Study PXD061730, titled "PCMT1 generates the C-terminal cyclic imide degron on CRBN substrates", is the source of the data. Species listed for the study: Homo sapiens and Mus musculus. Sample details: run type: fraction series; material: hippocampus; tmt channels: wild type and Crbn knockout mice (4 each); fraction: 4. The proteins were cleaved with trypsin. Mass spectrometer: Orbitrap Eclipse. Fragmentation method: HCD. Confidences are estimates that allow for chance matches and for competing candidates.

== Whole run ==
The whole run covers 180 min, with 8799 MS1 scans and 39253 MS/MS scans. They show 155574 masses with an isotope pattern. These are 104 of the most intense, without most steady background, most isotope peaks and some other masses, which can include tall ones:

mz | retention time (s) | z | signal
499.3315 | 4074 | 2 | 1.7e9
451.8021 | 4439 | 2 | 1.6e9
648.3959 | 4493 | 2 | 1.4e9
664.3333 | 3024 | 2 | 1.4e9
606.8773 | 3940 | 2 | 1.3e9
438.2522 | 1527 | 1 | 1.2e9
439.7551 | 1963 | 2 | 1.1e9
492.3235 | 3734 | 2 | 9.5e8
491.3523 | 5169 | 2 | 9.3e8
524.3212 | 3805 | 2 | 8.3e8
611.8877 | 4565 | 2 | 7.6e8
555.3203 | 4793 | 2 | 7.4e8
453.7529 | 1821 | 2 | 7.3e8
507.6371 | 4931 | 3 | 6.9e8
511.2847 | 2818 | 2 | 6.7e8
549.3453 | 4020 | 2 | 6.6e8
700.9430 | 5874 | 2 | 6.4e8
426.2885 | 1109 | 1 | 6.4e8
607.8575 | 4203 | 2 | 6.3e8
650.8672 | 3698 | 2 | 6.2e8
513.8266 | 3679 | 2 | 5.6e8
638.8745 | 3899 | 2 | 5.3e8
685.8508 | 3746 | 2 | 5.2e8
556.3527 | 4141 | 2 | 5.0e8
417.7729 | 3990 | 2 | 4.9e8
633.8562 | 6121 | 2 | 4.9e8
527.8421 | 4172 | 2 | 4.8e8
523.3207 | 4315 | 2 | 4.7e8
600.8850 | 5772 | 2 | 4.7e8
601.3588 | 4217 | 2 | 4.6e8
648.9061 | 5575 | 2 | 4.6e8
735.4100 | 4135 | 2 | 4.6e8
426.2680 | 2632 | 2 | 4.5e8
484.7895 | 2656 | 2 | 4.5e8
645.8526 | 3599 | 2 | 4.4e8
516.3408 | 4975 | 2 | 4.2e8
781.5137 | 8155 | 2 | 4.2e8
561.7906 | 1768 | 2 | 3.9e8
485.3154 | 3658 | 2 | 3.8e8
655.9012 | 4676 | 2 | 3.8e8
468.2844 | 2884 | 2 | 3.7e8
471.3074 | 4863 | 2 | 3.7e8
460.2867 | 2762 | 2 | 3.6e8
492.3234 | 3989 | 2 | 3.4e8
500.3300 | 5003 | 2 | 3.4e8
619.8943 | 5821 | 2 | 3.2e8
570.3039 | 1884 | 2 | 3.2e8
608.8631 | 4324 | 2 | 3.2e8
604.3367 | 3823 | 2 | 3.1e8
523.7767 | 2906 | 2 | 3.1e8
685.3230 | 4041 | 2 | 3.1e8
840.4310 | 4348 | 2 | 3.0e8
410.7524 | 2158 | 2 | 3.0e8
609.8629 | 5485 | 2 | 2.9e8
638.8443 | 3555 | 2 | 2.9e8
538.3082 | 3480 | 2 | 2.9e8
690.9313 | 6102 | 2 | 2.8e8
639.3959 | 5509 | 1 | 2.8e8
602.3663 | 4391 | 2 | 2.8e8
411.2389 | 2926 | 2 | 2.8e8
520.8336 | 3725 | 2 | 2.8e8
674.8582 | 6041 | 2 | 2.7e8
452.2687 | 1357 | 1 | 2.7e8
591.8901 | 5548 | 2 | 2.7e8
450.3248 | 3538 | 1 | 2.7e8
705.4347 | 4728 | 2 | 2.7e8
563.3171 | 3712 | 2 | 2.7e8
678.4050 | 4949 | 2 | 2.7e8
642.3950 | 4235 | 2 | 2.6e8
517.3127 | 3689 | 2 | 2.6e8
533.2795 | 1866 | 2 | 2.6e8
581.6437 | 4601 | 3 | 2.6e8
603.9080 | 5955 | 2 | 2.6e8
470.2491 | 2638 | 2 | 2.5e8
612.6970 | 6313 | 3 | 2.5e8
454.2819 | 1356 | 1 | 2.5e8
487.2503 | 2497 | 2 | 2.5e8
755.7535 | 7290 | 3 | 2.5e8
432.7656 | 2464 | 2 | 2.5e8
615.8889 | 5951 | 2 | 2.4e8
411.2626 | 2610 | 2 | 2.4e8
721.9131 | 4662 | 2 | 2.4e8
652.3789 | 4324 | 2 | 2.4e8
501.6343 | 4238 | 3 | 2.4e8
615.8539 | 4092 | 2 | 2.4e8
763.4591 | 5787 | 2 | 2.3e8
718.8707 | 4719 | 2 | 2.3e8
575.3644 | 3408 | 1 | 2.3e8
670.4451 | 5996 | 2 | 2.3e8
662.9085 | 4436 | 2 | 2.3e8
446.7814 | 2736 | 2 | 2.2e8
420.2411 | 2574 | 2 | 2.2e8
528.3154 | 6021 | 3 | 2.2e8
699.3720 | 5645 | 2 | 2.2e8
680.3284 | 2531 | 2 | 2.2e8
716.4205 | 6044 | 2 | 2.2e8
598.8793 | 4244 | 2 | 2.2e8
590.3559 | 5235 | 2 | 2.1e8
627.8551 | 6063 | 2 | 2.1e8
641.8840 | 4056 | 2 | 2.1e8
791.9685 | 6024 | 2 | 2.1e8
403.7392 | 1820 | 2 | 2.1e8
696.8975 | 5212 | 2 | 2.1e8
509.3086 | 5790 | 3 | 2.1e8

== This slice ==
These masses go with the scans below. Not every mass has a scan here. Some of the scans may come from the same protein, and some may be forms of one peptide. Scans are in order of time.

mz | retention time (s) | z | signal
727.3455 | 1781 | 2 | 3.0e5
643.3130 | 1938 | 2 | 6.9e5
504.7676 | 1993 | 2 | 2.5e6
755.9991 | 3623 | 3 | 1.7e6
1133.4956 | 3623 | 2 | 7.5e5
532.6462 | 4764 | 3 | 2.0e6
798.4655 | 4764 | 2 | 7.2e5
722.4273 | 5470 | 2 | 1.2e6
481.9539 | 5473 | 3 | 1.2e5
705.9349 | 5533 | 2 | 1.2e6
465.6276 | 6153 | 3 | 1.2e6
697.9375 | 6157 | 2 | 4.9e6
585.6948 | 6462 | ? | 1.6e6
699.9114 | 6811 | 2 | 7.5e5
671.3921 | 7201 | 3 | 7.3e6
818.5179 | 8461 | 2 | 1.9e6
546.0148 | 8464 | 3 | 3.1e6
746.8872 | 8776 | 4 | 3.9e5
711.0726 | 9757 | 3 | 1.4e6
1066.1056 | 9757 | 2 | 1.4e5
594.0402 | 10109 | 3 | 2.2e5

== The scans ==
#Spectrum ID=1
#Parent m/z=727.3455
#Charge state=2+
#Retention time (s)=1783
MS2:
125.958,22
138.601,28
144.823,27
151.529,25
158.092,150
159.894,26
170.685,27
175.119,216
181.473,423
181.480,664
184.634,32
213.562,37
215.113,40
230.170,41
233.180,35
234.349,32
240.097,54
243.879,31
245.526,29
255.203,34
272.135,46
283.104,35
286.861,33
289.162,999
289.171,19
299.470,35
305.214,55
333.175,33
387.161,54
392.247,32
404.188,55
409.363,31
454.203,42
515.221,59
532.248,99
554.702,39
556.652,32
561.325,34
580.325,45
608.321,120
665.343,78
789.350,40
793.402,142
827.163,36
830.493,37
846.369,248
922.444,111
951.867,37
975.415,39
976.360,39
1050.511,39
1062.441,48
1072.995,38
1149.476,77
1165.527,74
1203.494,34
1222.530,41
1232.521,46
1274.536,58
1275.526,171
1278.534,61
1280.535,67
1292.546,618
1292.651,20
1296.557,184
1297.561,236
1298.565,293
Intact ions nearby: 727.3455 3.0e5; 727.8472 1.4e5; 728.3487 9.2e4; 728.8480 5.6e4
Possible identities:
1. (tmtpro)-SSEGQEQDGGR - 99%
Fragment annotation: 289.162 y3, 846.369 y8, 175.119 y1, 158.092 y1-NH3, 793.402 b5, 608.321 b3, 922.444 b6, 532.248 y5, 665.343 b4, 1165.527 b8, 515.221 y5-NH3, 305.214 tag ion, 404.188 y4, 387.161 y4-NH3, 1062.441 y10, 272.135 y3-NH3, 580.325 a3, 215.113 y2-NH3, 789.350 y7, 975.415 y9, 1050.511 b7, 392.247 b1

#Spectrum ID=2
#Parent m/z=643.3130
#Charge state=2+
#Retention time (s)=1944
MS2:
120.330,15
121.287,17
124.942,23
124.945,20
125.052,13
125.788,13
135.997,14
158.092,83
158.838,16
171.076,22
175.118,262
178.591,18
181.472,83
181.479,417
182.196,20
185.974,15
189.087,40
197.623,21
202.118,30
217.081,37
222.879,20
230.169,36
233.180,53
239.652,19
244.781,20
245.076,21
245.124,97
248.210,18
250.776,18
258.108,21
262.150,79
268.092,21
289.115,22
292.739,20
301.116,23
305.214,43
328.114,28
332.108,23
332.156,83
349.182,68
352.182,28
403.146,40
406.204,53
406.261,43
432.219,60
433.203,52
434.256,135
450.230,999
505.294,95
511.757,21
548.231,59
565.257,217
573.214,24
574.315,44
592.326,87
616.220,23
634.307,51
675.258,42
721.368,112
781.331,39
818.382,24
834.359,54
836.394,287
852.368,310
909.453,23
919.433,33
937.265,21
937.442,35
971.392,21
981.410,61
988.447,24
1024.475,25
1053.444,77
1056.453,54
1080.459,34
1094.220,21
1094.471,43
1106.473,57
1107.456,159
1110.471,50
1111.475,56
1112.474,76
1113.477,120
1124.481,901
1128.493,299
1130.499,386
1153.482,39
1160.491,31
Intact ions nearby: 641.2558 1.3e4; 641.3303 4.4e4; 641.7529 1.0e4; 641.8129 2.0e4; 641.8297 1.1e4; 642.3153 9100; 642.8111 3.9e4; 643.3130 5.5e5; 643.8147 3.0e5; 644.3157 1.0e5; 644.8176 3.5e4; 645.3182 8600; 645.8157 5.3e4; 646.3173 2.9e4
Possible identities:
1. (tmtpro)-EASEDTSSR - 99%
Fragment annotation: 450.230 y4, 852.368 y8, 836.394 b5, 175.118 y1, 565.257 y5, 434.256 b1, 721.368 b4, 245.124 y2-NH3, 505.294 b2, 592.326 b3, 332.156 y3-NH3, 158.092 y1-NH3, 262.150 y2, 349.182 y3, 432.219 y4-H2O, 548.231 y5-NH3, 834.359 y8-H2O, 433.203 y4-NH3, 634.307 precursor-H2O++, 574.315 b3-H2O, 305.214 tag ion, 406.261 a1, 403.146 int(ASED), 189.087 int(TS), 781.331 y7, 217.081 int(SE), 937.442 b6, 919.433 b6-H2O, 1024.475 b7, 818.382 b5-H2O, 909.453 a6, 332.108 int(SED), 171.076 int(TS-H2O), 245.076 int(ED)

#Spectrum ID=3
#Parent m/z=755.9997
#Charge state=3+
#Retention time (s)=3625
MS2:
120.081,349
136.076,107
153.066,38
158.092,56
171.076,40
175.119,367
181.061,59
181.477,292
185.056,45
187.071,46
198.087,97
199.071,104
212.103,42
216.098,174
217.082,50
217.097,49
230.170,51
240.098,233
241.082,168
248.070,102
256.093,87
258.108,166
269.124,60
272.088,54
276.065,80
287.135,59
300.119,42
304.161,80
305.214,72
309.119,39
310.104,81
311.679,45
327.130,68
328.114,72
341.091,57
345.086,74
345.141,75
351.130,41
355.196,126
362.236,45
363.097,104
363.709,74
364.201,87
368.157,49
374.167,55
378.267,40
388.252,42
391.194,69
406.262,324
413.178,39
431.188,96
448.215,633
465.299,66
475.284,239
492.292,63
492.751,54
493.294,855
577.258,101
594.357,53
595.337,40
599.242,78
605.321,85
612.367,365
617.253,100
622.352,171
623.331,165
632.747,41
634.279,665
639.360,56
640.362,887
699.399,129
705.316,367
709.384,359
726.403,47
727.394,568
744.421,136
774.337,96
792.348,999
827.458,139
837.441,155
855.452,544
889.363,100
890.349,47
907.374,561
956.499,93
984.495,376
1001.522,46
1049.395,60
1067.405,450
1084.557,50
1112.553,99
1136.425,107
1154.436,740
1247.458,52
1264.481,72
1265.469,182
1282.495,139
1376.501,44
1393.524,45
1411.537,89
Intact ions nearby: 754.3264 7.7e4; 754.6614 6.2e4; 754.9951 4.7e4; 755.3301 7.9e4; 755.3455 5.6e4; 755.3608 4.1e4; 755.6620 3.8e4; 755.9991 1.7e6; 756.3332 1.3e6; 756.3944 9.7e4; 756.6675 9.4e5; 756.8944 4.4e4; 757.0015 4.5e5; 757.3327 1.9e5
Possible identities:
1. (tmtpro)-TSFSQEQSC(cam)DSAGEGSER - 99%
Fragment annotation: 792.348 y8, 640.362 b3, 493.294 b2, 1154.436 y11, 634.279 y6, 448.215 y4, 727.394 b4, 907.374 y9, 855.452 b5, 1067.405 y10, 984.495 b6, 705.316 y7, 175.119 y1, 612.367 a3, 709.384 b4-H2O, 120.081 imm. F, 406.262 b1, 475.284 b2-H2O, 240.098 int(QE-H2O), 1265.469 y12-NH3, 216.098 y4-NH3++, 622.352 b3-H2O, 258.108 int(QE), 837.441 b5-H2O, 827.458 a5, 1282.495 y12, 699.399 a4, 1136.425 y11-H2O, 363.097 int(SC(cam)D), 199.071 int(SE-H2O), 248.070 int(SC(cam)), 577.258 y5, 617.253 y6-NH3, 889.363 y9-H2O, 1112.553 b7, 774.337 y8-H2O, 431.188 y4-NH3, 956.499 a6, 1411.537 y13, 276.065 int(C(cam)D), 304.161 y2, 345.141 int(SQE), 345.086 int(SC(cam)D-H2O), 305.214 tag ion, 1264.481 y12-H2O, 391.194 y3, 327.130 int(SQE-H2O), 465.299 a2, 1049.395 y10-H2O, 287.135 y2-NH3, 158.092 y1-NH3, 374.167 y3-NH3, 217.082 int(SE), 1084.557 a7, 890.349 y9-NH3, 187.071 int(GE), 1393.524 y13-H2O, 632.747 y12-H2O++, 378.267 a1

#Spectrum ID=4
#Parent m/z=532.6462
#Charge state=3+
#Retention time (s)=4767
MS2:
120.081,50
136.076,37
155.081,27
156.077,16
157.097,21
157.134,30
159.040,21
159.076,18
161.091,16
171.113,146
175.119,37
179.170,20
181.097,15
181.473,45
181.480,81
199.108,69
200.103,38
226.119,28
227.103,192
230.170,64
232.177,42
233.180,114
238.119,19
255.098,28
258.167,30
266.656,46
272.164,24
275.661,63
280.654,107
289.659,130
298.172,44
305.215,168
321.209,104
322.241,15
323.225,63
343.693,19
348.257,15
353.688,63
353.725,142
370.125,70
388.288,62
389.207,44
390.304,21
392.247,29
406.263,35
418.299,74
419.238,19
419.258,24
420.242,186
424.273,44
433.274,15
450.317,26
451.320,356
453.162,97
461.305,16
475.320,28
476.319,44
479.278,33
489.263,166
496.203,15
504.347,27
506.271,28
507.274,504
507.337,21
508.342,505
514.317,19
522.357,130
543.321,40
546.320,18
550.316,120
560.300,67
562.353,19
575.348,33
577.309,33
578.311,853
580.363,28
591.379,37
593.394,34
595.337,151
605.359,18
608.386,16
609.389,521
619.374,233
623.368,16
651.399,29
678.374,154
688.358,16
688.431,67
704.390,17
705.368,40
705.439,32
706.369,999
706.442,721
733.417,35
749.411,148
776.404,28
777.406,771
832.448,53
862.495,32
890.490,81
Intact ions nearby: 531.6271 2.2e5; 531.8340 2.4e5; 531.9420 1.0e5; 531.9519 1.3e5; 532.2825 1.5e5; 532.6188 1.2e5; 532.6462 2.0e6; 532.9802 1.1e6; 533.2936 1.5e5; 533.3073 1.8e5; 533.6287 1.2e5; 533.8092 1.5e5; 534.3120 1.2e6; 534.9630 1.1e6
Possible identities:
1. (tmtpro)-DSAQALPTGK(tmtpro) - 99%
Fragment annotation: 706.369 b4, 578.311 b3, 777.406 b5, 706.442 y4, 609.389 y3, 508.342 y2, 507.274 b2, 451.320 y1, 420.242 b1, 305.215 tag ion, 489.263 b2-H2O, 678.374 a4, 749.411 a5, 171.113 int(PT-CO), 353.725 y4++, 550.316 a3, 890.490 b6, 199.108 int(PT), 560.300 b3-H2O, 688.431 y4-H2O, 200.103 int(AQ), 591.379 y3-H2O, 479.278 a2, 862.495 a6, 392.247 a1, 159.076 int(SA), 688.358 b4-H2O, 181.097 int(PT-H2O)

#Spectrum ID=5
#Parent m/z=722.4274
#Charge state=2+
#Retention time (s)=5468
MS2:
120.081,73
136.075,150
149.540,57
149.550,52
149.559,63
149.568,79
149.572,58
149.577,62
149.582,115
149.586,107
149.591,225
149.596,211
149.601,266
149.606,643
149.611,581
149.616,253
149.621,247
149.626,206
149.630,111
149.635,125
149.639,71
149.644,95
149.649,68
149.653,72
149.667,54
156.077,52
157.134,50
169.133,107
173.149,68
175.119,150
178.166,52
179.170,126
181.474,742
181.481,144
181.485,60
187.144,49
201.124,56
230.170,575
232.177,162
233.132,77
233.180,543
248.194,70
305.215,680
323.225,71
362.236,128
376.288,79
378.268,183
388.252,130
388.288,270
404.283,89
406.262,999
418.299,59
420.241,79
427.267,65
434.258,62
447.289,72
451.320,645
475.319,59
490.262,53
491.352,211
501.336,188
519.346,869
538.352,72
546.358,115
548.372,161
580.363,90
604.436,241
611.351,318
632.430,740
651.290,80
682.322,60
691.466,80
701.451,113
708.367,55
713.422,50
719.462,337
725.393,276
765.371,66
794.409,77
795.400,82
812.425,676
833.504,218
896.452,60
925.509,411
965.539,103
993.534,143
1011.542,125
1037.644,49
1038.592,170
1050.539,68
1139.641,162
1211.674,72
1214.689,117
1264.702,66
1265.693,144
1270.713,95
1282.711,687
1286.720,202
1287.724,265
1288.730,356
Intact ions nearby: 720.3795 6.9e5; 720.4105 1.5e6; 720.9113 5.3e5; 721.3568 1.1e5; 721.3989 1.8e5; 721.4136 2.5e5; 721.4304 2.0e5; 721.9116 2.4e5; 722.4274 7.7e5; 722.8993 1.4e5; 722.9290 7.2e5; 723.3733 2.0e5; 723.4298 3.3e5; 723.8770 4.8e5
Possible identities:
1. (tmtpro)-TLLSNC(cam)K(tmtpro) - 99%
Fragment annotation: 406.262 b1, 519.346 b2, 632.430 b3, 305.215 tag ion, 812.425 y4, 451.320 y1, 925.509 y5, 719.462 b4, 611.351 y2, 725.393 y3, 604.436 a3, 833.504 b5, 491.352 a2, 501.336 b2-H2O, 378.268 a1, 1038.592 y6, 993.534 b6, 701.451 b4-H2O, 965.539 a6, 795.400 y4-NH3, 691.466 a4, 794.409 y4-H2O, 708.367 y3-NH3, 713.422 precursor-H2O++

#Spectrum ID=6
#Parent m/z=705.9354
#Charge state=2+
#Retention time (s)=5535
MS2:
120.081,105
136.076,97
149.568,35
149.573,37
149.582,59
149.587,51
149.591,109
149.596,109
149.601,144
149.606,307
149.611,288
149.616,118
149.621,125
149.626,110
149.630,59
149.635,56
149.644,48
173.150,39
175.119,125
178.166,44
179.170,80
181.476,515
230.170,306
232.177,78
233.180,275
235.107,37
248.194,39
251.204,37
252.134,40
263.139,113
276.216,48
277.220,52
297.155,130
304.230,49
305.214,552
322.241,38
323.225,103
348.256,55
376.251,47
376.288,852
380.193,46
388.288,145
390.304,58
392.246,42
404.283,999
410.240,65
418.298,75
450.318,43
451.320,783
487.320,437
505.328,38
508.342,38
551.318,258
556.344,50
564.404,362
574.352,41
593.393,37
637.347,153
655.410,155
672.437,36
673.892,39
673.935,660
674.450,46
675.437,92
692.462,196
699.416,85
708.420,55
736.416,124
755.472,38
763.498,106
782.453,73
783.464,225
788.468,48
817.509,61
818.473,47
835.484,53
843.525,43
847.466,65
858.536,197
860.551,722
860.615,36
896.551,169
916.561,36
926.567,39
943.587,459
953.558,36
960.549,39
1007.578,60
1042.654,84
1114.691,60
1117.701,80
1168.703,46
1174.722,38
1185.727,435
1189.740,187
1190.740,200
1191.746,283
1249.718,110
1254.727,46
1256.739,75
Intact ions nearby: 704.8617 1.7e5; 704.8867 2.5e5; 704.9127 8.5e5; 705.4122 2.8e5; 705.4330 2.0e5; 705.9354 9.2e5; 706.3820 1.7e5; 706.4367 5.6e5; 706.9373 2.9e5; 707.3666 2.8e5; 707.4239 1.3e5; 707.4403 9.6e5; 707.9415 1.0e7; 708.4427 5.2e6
Possible identities:
1. (tmtpro)-VM(ox)PAQLK(tmtpro) - 99%
Fragment annotation: 404.283 b1, 376.288 a1, 451.320 y1, 860.551 y5, 673.935 precursor-CH4SO++, 305.214 tag ion, 943.587 y6-CH4SO, 487.320 b2-CH4SO, 564.404 y2, 551.318 b2, 783.464 b5-CH4SO, 692.462 y3, 896.551 b6-CH4SO, 655.410 b4-CH4SO, 297.155 int(PAQ), 763.498 y4, 675.437 y3-NH3, 847.466 b5, 410.240 int(PAQL), 1007.578 y6, 674.450 y3-H2O, 843.525 y5-NH3, 960.549 b6

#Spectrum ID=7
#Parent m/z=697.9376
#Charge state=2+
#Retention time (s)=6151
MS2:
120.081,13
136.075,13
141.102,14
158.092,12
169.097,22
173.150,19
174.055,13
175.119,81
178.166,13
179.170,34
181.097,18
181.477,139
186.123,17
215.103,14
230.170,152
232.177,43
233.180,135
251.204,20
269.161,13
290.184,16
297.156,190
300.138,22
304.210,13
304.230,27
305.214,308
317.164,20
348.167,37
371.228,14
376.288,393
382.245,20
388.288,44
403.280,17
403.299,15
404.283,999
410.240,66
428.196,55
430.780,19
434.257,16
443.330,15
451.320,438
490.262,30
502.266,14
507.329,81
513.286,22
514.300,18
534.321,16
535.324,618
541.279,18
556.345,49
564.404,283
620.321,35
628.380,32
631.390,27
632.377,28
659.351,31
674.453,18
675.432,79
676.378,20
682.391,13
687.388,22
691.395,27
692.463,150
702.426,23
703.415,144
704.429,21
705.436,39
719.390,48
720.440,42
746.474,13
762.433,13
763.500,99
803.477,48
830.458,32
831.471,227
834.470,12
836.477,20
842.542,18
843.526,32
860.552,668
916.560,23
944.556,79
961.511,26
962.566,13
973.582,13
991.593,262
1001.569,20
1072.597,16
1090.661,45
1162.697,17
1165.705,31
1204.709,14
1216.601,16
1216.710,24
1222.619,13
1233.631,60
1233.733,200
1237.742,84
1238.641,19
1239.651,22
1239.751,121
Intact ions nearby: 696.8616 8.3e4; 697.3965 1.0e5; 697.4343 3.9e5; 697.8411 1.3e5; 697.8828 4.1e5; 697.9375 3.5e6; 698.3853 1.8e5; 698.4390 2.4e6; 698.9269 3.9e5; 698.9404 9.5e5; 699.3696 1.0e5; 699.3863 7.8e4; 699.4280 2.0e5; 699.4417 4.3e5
Against scan 6, the neutral mass is about 16.00 Da lighter. The peaks in common include scan 6's b1, y1, y2, y3, y4 and y5. Shifted by that mass: that scan's b2 to 535.324, b5 to 831.471, b6 to 944.556, y6 to 991.593.
Possible identities:
1. (tmtpro)-VMPAQLK(tmtpro) - 99%
Fragment annotation: 404.283 b1, 860.552 y5, 535.324 b2, 451.320 y1, 376.288 a1, 305.214 tag ion, 564.404 y2, 991.593 y6, 831.471 b5, 297.156 int(PAQ), 692.463 y3, 703.415 b4, 763.500 y4, 507.329 a2, 944.556 b6, 675.432 y3-NH3, 410.240 int(PAQL), 428.196 int(MPAQ), 803.477 a5, 843.526 y5-NH3, 632.377 b3, 916.560 a6, 169.097 int(PA), 300.138 int(MPA), 430.780 y5++, 674.453 y3-H2O, 141.102 int(PA-CO), 746.474 y4-NH3

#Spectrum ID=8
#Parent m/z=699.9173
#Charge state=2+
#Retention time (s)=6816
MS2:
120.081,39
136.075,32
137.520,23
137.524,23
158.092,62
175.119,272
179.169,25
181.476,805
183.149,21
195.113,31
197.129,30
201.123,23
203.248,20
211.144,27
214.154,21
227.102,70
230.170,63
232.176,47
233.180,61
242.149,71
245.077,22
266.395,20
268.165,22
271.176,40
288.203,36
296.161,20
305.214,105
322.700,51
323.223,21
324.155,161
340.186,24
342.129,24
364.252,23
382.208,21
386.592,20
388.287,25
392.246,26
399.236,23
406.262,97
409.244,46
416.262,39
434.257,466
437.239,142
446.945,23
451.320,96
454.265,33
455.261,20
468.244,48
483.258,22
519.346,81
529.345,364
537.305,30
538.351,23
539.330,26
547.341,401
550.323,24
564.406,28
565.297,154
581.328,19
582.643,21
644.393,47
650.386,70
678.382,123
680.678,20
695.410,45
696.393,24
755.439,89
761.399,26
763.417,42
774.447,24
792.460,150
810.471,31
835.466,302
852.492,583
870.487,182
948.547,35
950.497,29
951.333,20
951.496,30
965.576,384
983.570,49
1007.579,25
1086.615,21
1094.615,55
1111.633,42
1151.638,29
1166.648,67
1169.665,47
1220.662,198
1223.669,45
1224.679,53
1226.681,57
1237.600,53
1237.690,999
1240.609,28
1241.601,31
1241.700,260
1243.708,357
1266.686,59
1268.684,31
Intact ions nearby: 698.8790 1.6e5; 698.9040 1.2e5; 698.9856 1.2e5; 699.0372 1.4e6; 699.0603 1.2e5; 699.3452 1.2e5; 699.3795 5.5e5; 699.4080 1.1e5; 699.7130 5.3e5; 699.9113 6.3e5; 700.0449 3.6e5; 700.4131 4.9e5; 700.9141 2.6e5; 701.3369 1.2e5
Possible identities:
1. (tmtpro)-ELPPELQIR - 99%
Fragment annotation: 852.492 y7, 434.257 b1, 547.341 b2, 965.576 y8, 529.345 y4, 835.466 y7-NH3, 175.119 y1, 870.487 b5, 324.155 int(PPE), 565.297 int(PPELQ), 437.239 int(LPPE), 678.382 int(PPELQI), 305.214 tag ion, 406.262 a1, 755.439 y6, 519.346 a2, 158.092 y1-NH3, 983.570 b6, 468.244 int(PELQ), 644.393 b3, 1111.633 b7, 271.176 y2-NH3, 416.262 y3, 288.203 y2, 948.547 y8-NH3, 340.186 int(PEL), 399.236 y3-NH3, 581.328 int(PELQI)

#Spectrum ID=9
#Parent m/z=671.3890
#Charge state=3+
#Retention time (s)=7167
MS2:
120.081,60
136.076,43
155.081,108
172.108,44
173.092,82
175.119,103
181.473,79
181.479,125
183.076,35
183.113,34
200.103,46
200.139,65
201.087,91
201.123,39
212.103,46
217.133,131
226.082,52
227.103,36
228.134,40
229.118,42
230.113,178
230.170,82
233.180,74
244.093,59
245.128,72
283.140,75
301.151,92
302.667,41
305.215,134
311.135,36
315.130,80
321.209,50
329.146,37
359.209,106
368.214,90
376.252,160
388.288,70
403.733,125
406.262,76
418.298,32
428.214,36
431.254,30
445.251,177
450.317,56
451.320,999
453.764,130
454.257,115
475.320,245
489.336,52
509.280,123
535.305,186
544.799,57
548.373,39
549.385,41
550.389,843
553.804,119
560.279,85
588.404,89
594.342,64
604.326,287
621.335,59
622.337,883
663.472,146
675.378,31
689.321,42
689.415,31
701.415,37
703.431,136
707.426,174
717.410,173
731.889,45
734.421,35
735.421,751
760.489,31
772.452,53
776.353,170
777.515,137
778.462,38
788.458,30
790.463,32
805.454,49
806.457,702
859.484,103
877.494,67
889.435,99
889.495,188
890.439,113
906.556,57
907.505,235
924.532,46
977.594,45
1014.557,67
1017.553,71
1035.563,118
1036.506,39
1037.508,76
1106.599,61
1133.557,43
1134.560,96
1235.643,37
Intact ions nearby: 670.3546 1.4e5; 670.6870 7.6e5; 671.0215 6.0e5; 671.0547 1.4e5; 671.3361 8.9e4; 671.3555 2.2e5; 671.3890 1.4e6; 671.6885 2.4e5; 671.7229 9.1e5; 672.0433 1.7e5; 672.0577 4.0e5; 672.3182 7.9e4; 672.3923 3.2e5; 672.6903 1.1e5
Possible identities:
1. (tmtpro)-TESIATQAENLVK(tmtpro) - 99%
Fragment annotation: 451.320 y1, 622.337 b3, 550.389 y2, 735.421 b4, 806.457 b5, 604.326 b3-H2O, 907.505 b6, 889.495 b6-H2O, 535.305 b2, 230.113 int(TQ), 707.426 a4, 717.410 b4-H2O, 663.472 y3, 777.515 y4, 305.215 tag ion, 1035.563 b7, 155.081 int(AT-H2O), 301.151 int(ATQ), 201.087 int(AE), 173.092 int(AT), 315.130 int(AEN), 406.262 b1, 283.140 int(ATQ-H2O), 1017.553 b7-H2O, 200.139 int(NL-CO), 594.342 a3, 1106.599 b8, 244.093 int(EN), 906.556 y5, 226.082 int(EN-H2O), 212.103 int(TQ-H2O), 200.103 int(QA), 977.594 y6, 172.108 int(QA-CO), 228.134 int(NL), 201.123 int(SI), 778.462 a5, 1235.643 b9, 329.146 int(QAE), 428.214 int(AENL), 311.135 int(QAE-H2O), 183.076 int(AE-H2O), 183.113 int(SI-H2O), 760.489 y4-NH3

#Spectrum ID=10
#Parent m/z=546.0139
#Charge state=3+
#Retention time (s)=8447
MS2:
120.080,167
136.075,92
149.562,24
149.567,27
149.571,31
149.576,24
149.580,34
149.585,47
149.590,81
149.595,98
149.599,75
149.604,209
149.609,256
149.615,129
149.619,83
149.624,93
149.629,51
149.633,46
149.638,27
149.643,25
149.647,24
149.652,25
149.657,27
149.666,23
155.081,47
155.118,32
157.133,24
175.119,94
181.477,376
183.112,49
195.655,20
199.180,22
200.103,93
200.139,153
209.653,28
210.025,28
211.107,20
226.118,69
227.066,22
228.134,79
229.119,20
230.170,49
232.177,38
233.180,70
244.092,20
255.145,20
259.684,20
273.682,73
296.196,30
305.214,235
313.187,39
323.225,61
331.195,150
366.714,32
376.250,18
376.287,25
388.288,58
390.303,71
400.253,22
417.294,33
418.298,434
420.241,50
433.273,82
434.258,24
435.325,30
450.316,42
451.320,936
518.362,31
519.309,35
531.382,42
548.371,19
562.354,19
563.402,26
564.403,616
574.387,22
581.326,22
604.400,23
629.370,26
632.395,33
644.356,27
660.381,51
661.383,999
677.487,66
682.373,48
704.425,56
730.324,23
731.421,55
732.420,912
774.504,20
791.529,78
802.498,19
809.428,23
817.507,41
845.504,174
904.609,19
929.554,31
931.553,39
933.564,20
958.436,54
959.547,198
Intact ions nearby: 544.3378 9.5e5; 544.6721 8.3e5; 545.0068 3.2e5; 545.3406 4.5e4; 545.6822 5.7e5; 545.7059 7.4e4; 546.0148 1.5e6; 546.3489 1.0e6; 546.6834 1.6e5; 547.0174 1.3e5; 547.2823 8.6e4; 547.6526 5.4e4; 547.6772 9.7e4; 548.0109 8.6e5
Possible identities:
1. (tmtpro)-LQDAINILK(tmtpro) - 99%
Fragment annotation: 661.383 b3, 451.320 y1, 732.420 b4, 564.403 y2, 418.298 b1, 305.214 tag ion, 959.547 b6, 845.504 b5, 200.139 int(IN-CO), 228.134 int(IN), 791.529 y4, 390.303 a1, 677.487 y3, 704.425 a4, 817.507 a5, 931.553 a6, 518.362 a2, 644.356 b3-NH3, 244.092 int(QD), 774.504 y4-NH3, 904.609 y5

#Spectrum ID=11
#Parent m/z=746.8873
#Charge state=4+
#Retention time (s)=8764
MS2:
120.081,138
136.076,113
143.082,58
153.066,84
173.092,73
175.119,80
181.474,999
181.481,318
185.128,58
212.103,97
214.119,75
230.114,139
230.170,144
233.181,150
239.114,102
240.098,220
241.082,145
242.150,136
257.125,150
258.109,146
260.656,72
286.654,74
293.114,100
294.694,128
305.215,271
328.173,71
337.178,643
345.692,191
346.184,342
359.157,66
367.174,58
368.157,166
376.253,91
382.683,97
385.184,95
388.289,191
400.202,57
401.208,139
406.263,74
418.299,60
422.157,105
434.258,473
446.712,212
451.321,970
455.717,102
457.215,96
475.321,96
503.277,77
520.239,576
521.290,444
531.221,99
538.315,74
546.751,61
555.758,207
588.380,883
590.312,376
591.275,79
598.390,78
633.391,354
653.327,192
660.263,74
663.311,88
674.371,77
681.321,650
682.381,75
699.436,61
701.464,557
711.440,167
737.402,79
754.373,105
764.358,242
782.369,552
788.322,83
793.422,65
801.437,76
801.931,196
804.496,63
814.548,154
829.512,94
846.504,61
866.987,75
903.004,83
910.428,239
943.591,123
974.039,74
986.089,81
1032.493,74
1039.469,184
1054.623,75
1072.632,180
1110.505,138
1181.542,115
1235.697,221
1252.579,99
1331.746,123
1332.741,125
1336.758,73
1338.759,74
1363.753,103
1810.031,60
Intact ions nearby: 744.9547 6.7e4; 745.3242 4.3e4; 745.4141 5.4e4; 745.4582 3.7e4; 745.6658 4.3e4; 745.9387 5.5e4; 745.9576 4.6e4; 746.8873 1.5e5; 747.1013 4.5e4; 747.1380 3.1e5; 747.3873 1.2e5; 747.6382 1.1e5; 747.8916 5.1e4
Possible identities:
1. (tmtpro)-ESC(cam)TQEAAALQQQYEEILHK(tmtpro) - 99%
Fragment annotation: 451.321 y1, 588.380 y2, 681.321 b3, 701.464 y3, 782.369 b4, 434.258 b1, 521.290 b2, 305.215 tag ion, 764.358 b4-H2O, 910.428 b5, 1235.697 y7, 240.098 int(QE-H2O), 801.931 y10-NH3++, 653.327 a3, 1039.469 b6, 1072.632 y6, 814.548 y4, 257.125 int(QQ), 258.109 int(QE), 230.114 int(TQ), 1110.505 b7, 242.150 int(LQ), 294.694 y2++, 943.591 y5, 1181.542 b8, 136.076 imm. Y, 422.157 int(YEE), 754.373 a4, 1363.753 y8, 293.114 int(YE), 1252.579 b9, 212.103 int(TQ-H2O), 385.184 int(QQQ), 663.311 b3-H2O, 737.402 y9-H2O++, 503.277 b2-H2O, 801.437 y10-H2O++, 214.119 int(AAA), 866.987 y11++, 1054.623 y6-H2O, 682.381 y8++, 406.263 a1, 359.157 int(TQE), 185.128 int(AL), 143.082 int(AA)

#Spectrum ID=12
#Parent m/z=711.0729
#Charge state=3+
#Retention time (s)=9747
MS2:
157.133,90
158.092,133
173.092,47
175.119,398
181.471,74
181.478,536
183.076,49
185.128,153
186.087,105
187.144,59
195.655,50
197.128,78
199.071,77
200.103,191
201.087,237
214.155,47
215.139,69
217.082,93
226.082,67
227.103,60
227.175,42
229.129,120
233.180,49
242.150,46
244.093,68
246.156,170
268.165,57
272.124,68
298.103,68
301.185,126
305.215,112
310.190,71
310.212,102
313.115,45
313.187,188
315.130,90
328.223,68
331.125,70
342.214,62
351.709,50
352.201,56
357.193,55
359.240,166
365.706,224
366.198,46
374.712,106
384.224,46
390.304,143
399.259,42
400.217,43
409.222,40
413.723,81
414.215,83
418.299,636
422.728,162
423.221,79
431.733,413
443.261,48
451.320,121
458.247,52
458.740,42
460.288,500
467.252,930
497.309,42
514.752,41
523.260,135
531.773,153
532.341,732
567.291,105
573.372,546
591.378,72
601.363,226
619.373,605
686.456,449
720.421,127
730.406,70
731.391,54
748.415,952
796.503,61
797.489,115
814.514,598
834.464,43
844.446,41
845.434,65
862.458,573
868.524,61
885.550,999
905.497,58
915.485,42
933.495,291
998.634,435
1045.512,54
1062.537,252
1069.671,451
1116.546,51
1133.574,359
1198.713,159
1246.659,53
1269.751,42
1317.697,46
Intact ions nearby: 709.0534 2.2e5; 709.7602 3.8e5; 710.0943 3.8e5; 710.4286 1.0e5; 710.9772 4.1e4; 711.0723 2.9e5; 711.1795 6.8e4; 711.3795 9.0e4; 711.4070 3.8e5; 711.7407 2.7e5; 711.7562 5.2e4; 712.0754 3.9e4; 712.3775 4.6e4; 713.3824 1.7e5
Possible identities:
1. (tmtpro)-INSENAEALAQLLTLAR - 99%
Fragment annotation: 885.550 y8, 748.415 b4, 532.341 b2, 418.299 b1, 619.373 b3, 814.514 y7, 862.458 b5, 573.372 y5, 460.288 y4, 1069.671 y10, 686.456 y6, 998.634 y9, 175.119 y1, 1133.574 b8, 933.495 b6, 1062.537 b7, 201.087 int(AE), 601.363 b3-H2O, 200.103 int(AQ), 313.187 int(LAQ), 246.156 y2, 359.240 y3, 1198.713 y11, 185.128 int(AL), 390.304 a1, 158.092 y1-NH3, 720.421 a4, 229.129 y2-NH3, 797.489 y7-NH3, 305.215 tag ion, 186.087 int(NA), 310.212 int(LLT-H2O), 217.082 int(SE), 315.130 int(ENA), 157.133 int(AL-CO), 197.128 int(LT-H2O), 199.071 int(SE-H2O), 591.378 a3, 730.406 b4-H2O, 331.125 int(NSE), 215.139 int(LT), 244.093 int(EN), 272.124 int(AEA), 328.223 int(LLT), 226.082 int(EN-H2O), 845.434 b5-NH3, 342.214 y3-NH3, 796.503 y7-H2O, 868.524 y8-NH3, 187.144 int(LT-CO), 905.497 a6, 731.391 b4-NH3, 1045.512 b7-NH3, 1246.659 b9, 1116.546 b8-NH3, 183.076 int(AE-H2O), 443.261 y4-NH3, 214.155 int(QL-CO), 173.092 int(AE-CO), 242.150 int(QL), 384.224 int(ALAQ), 1317.697 b10, 313.115 int(NSE-H2O), 834.464 a5, 1269.751 y12, 399.259 int(LTLA), 915.485 b6-H2O, 227.175 int(LL), 844.446 b5-H2O

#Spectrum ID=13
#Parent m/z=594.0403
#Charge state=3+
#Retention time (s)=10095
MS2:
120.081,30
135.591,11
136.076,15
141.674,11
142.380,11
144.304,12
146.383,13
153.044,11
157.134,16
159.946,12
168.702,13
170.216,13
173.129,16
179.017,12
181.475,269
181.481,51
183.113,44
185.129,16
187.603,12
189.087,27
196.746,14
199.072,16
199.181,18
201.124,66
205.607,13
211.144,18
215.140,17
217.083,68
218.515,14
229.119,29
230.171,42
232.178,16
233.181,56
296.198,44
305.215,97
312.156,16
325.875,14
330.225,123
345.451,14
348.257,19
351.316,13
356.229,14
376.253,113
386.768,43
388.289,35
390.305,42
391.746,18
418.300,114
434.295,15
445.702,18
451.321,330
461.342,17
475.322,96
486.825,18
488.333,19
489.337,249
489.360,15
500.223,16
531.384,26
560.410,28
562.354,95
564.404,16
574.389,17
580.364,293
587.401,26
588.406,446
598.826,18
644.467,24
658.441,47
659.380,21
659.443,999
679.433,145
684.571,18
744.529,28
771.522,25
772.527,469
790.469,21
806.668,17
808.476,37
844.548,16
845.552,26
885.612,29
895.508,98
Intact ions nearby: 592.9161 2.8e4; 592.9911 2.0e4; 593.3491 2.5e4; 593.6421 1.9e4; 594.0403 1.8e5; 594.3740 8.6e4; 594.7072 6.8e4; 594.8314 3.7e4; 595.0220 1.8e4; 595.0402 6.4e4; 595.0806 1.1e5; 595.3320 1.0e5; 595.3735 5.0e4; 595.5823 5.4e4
Possible identities:
1. (tmtpro)-ALVALLSEVEK(tmtpro) - 99%
Fragment annotation: 659.443 b4, 772.527 b5, 588.406 b3, 451.321 y1, 580.364 y2, 489.337 b2, 679.433 y3, 376.253 b1, 895.508 y5, 305.215 tag ion, 562.354 y2-H2O, 217.083 int(SE), 201.124 int(LS), 183.113 int(LS-H2O), 808.476 y4, 229.119 int(EV), 885.612 b6, 744.529 a5, 560.410 a3, 189.087 int(SE-CO), 790.469 y4-H2O, 348.257 a1, 461.342 a2, 157.134 int(AL-CO), 199.072 int(SE-H2O), 173.129 int(LS-CO), 185.129 int(AL), 434.295 y1-NH3

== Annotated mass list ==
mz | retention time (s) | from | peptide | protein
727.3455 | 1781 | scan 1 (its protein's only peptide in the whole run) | (tmtpro)-SSEGQEQDGGR | Unc80 (rests on one peptide)
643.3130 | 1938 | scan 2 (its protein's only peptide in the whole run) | (tmtpro)-EASEDTSSR | Eif2d (rests on one peptide)
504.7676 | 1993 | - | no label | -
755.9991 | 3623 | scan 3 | (tmtpro)-TSFSQEQSC(cam)DSAGEGSER | Arhgap12
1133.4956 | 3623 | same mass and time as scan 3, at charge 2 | (tmtpro)-TSFSQEQSC(cam)DSAGEGSER | Arhgap12
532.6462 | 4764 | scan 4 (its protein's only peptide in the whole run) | (tmtpro)-DSAQALPTGK(tmtpro) | Epn3 (rests on one peptide)
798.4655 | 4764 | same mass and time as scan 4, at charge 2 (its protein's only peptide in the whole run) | (tmtpro)-DSAQALPTGK(tmtpro) | Epn3 (rests on one peptide)
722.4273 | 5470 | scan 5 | (tmtpro)-TLLSNC(cam)K(tmtpro) | Lrpprc
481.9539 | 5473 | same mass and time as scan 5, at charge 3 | (tmtpro)-TLLSNC(cam)K(tmtpro) | Lrpprc
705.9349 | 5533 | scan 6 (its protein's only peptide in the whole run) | (tmtpro)-VM(ox)PAQLK(tmtpro) | Psmd1 (rests on one peptide)
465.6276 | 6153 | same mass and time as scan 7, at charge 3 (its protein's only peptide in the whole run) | (tmtpro)-VMPAQLK(tmtpro) | Psmd1 (rests on one peptide)
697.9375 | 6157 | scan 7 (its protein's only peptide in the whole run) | (tmtpro)-VMPAQLK(tmtpro) | Psmd1 (rests on one peptide)
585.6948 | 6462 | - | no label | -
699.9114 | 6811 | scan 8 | (tmtpro)-ELPPELQIR | Ubr1
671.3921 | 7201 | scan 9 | (tmtpro)-TESIATQAENLVK(tmtpro) | Syne1
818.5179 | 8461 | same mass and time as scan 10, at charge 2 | (tmtpro)-LQDAINILK(tmtpro) | Lrpprc
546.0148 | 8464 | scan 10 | (tmtpro)-LQDAINILK(tmtpro) | Lrpprc
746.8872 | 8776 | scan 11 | (tmtpro)-ESC(cam)TQEAAALQQQYEEILHK(tmtpro) | Syne1
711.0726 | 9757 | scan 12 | (tmtpro)-INSENAEALAQLLTLAR | Ubr1
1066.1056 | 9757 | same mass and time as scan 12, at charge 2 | (tmtpro)-INSENAEALAQLLTLAR | Ubr1
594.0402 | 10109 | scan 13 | (tmtpro)-ALVALLSEVEK(tmtpro) | Syne1

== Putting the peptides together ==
- Scans 5 and 10: 2 peptides of Leucine-rich PPR motif-containing protein, mitochondrial (Lrpprc, Q6PB66). These scans cover residues 763-771 and 1037-1043 of its 1392 residues.
- Scans 8 and 12: 2 peptides of E3 ubiquitin-protein ligase UBR1 (Ubr1, O70481). These scans cover residues 212-220 and 1221-1237 of its 1757 residues.
- Scans 9, 11 and 13: 3 peptides of Nesprin-1 (Syne1, Q6ZWR6). These scans cover residues 1216-1226, 1387-1399 and 1621-1640 of its 8799 residues.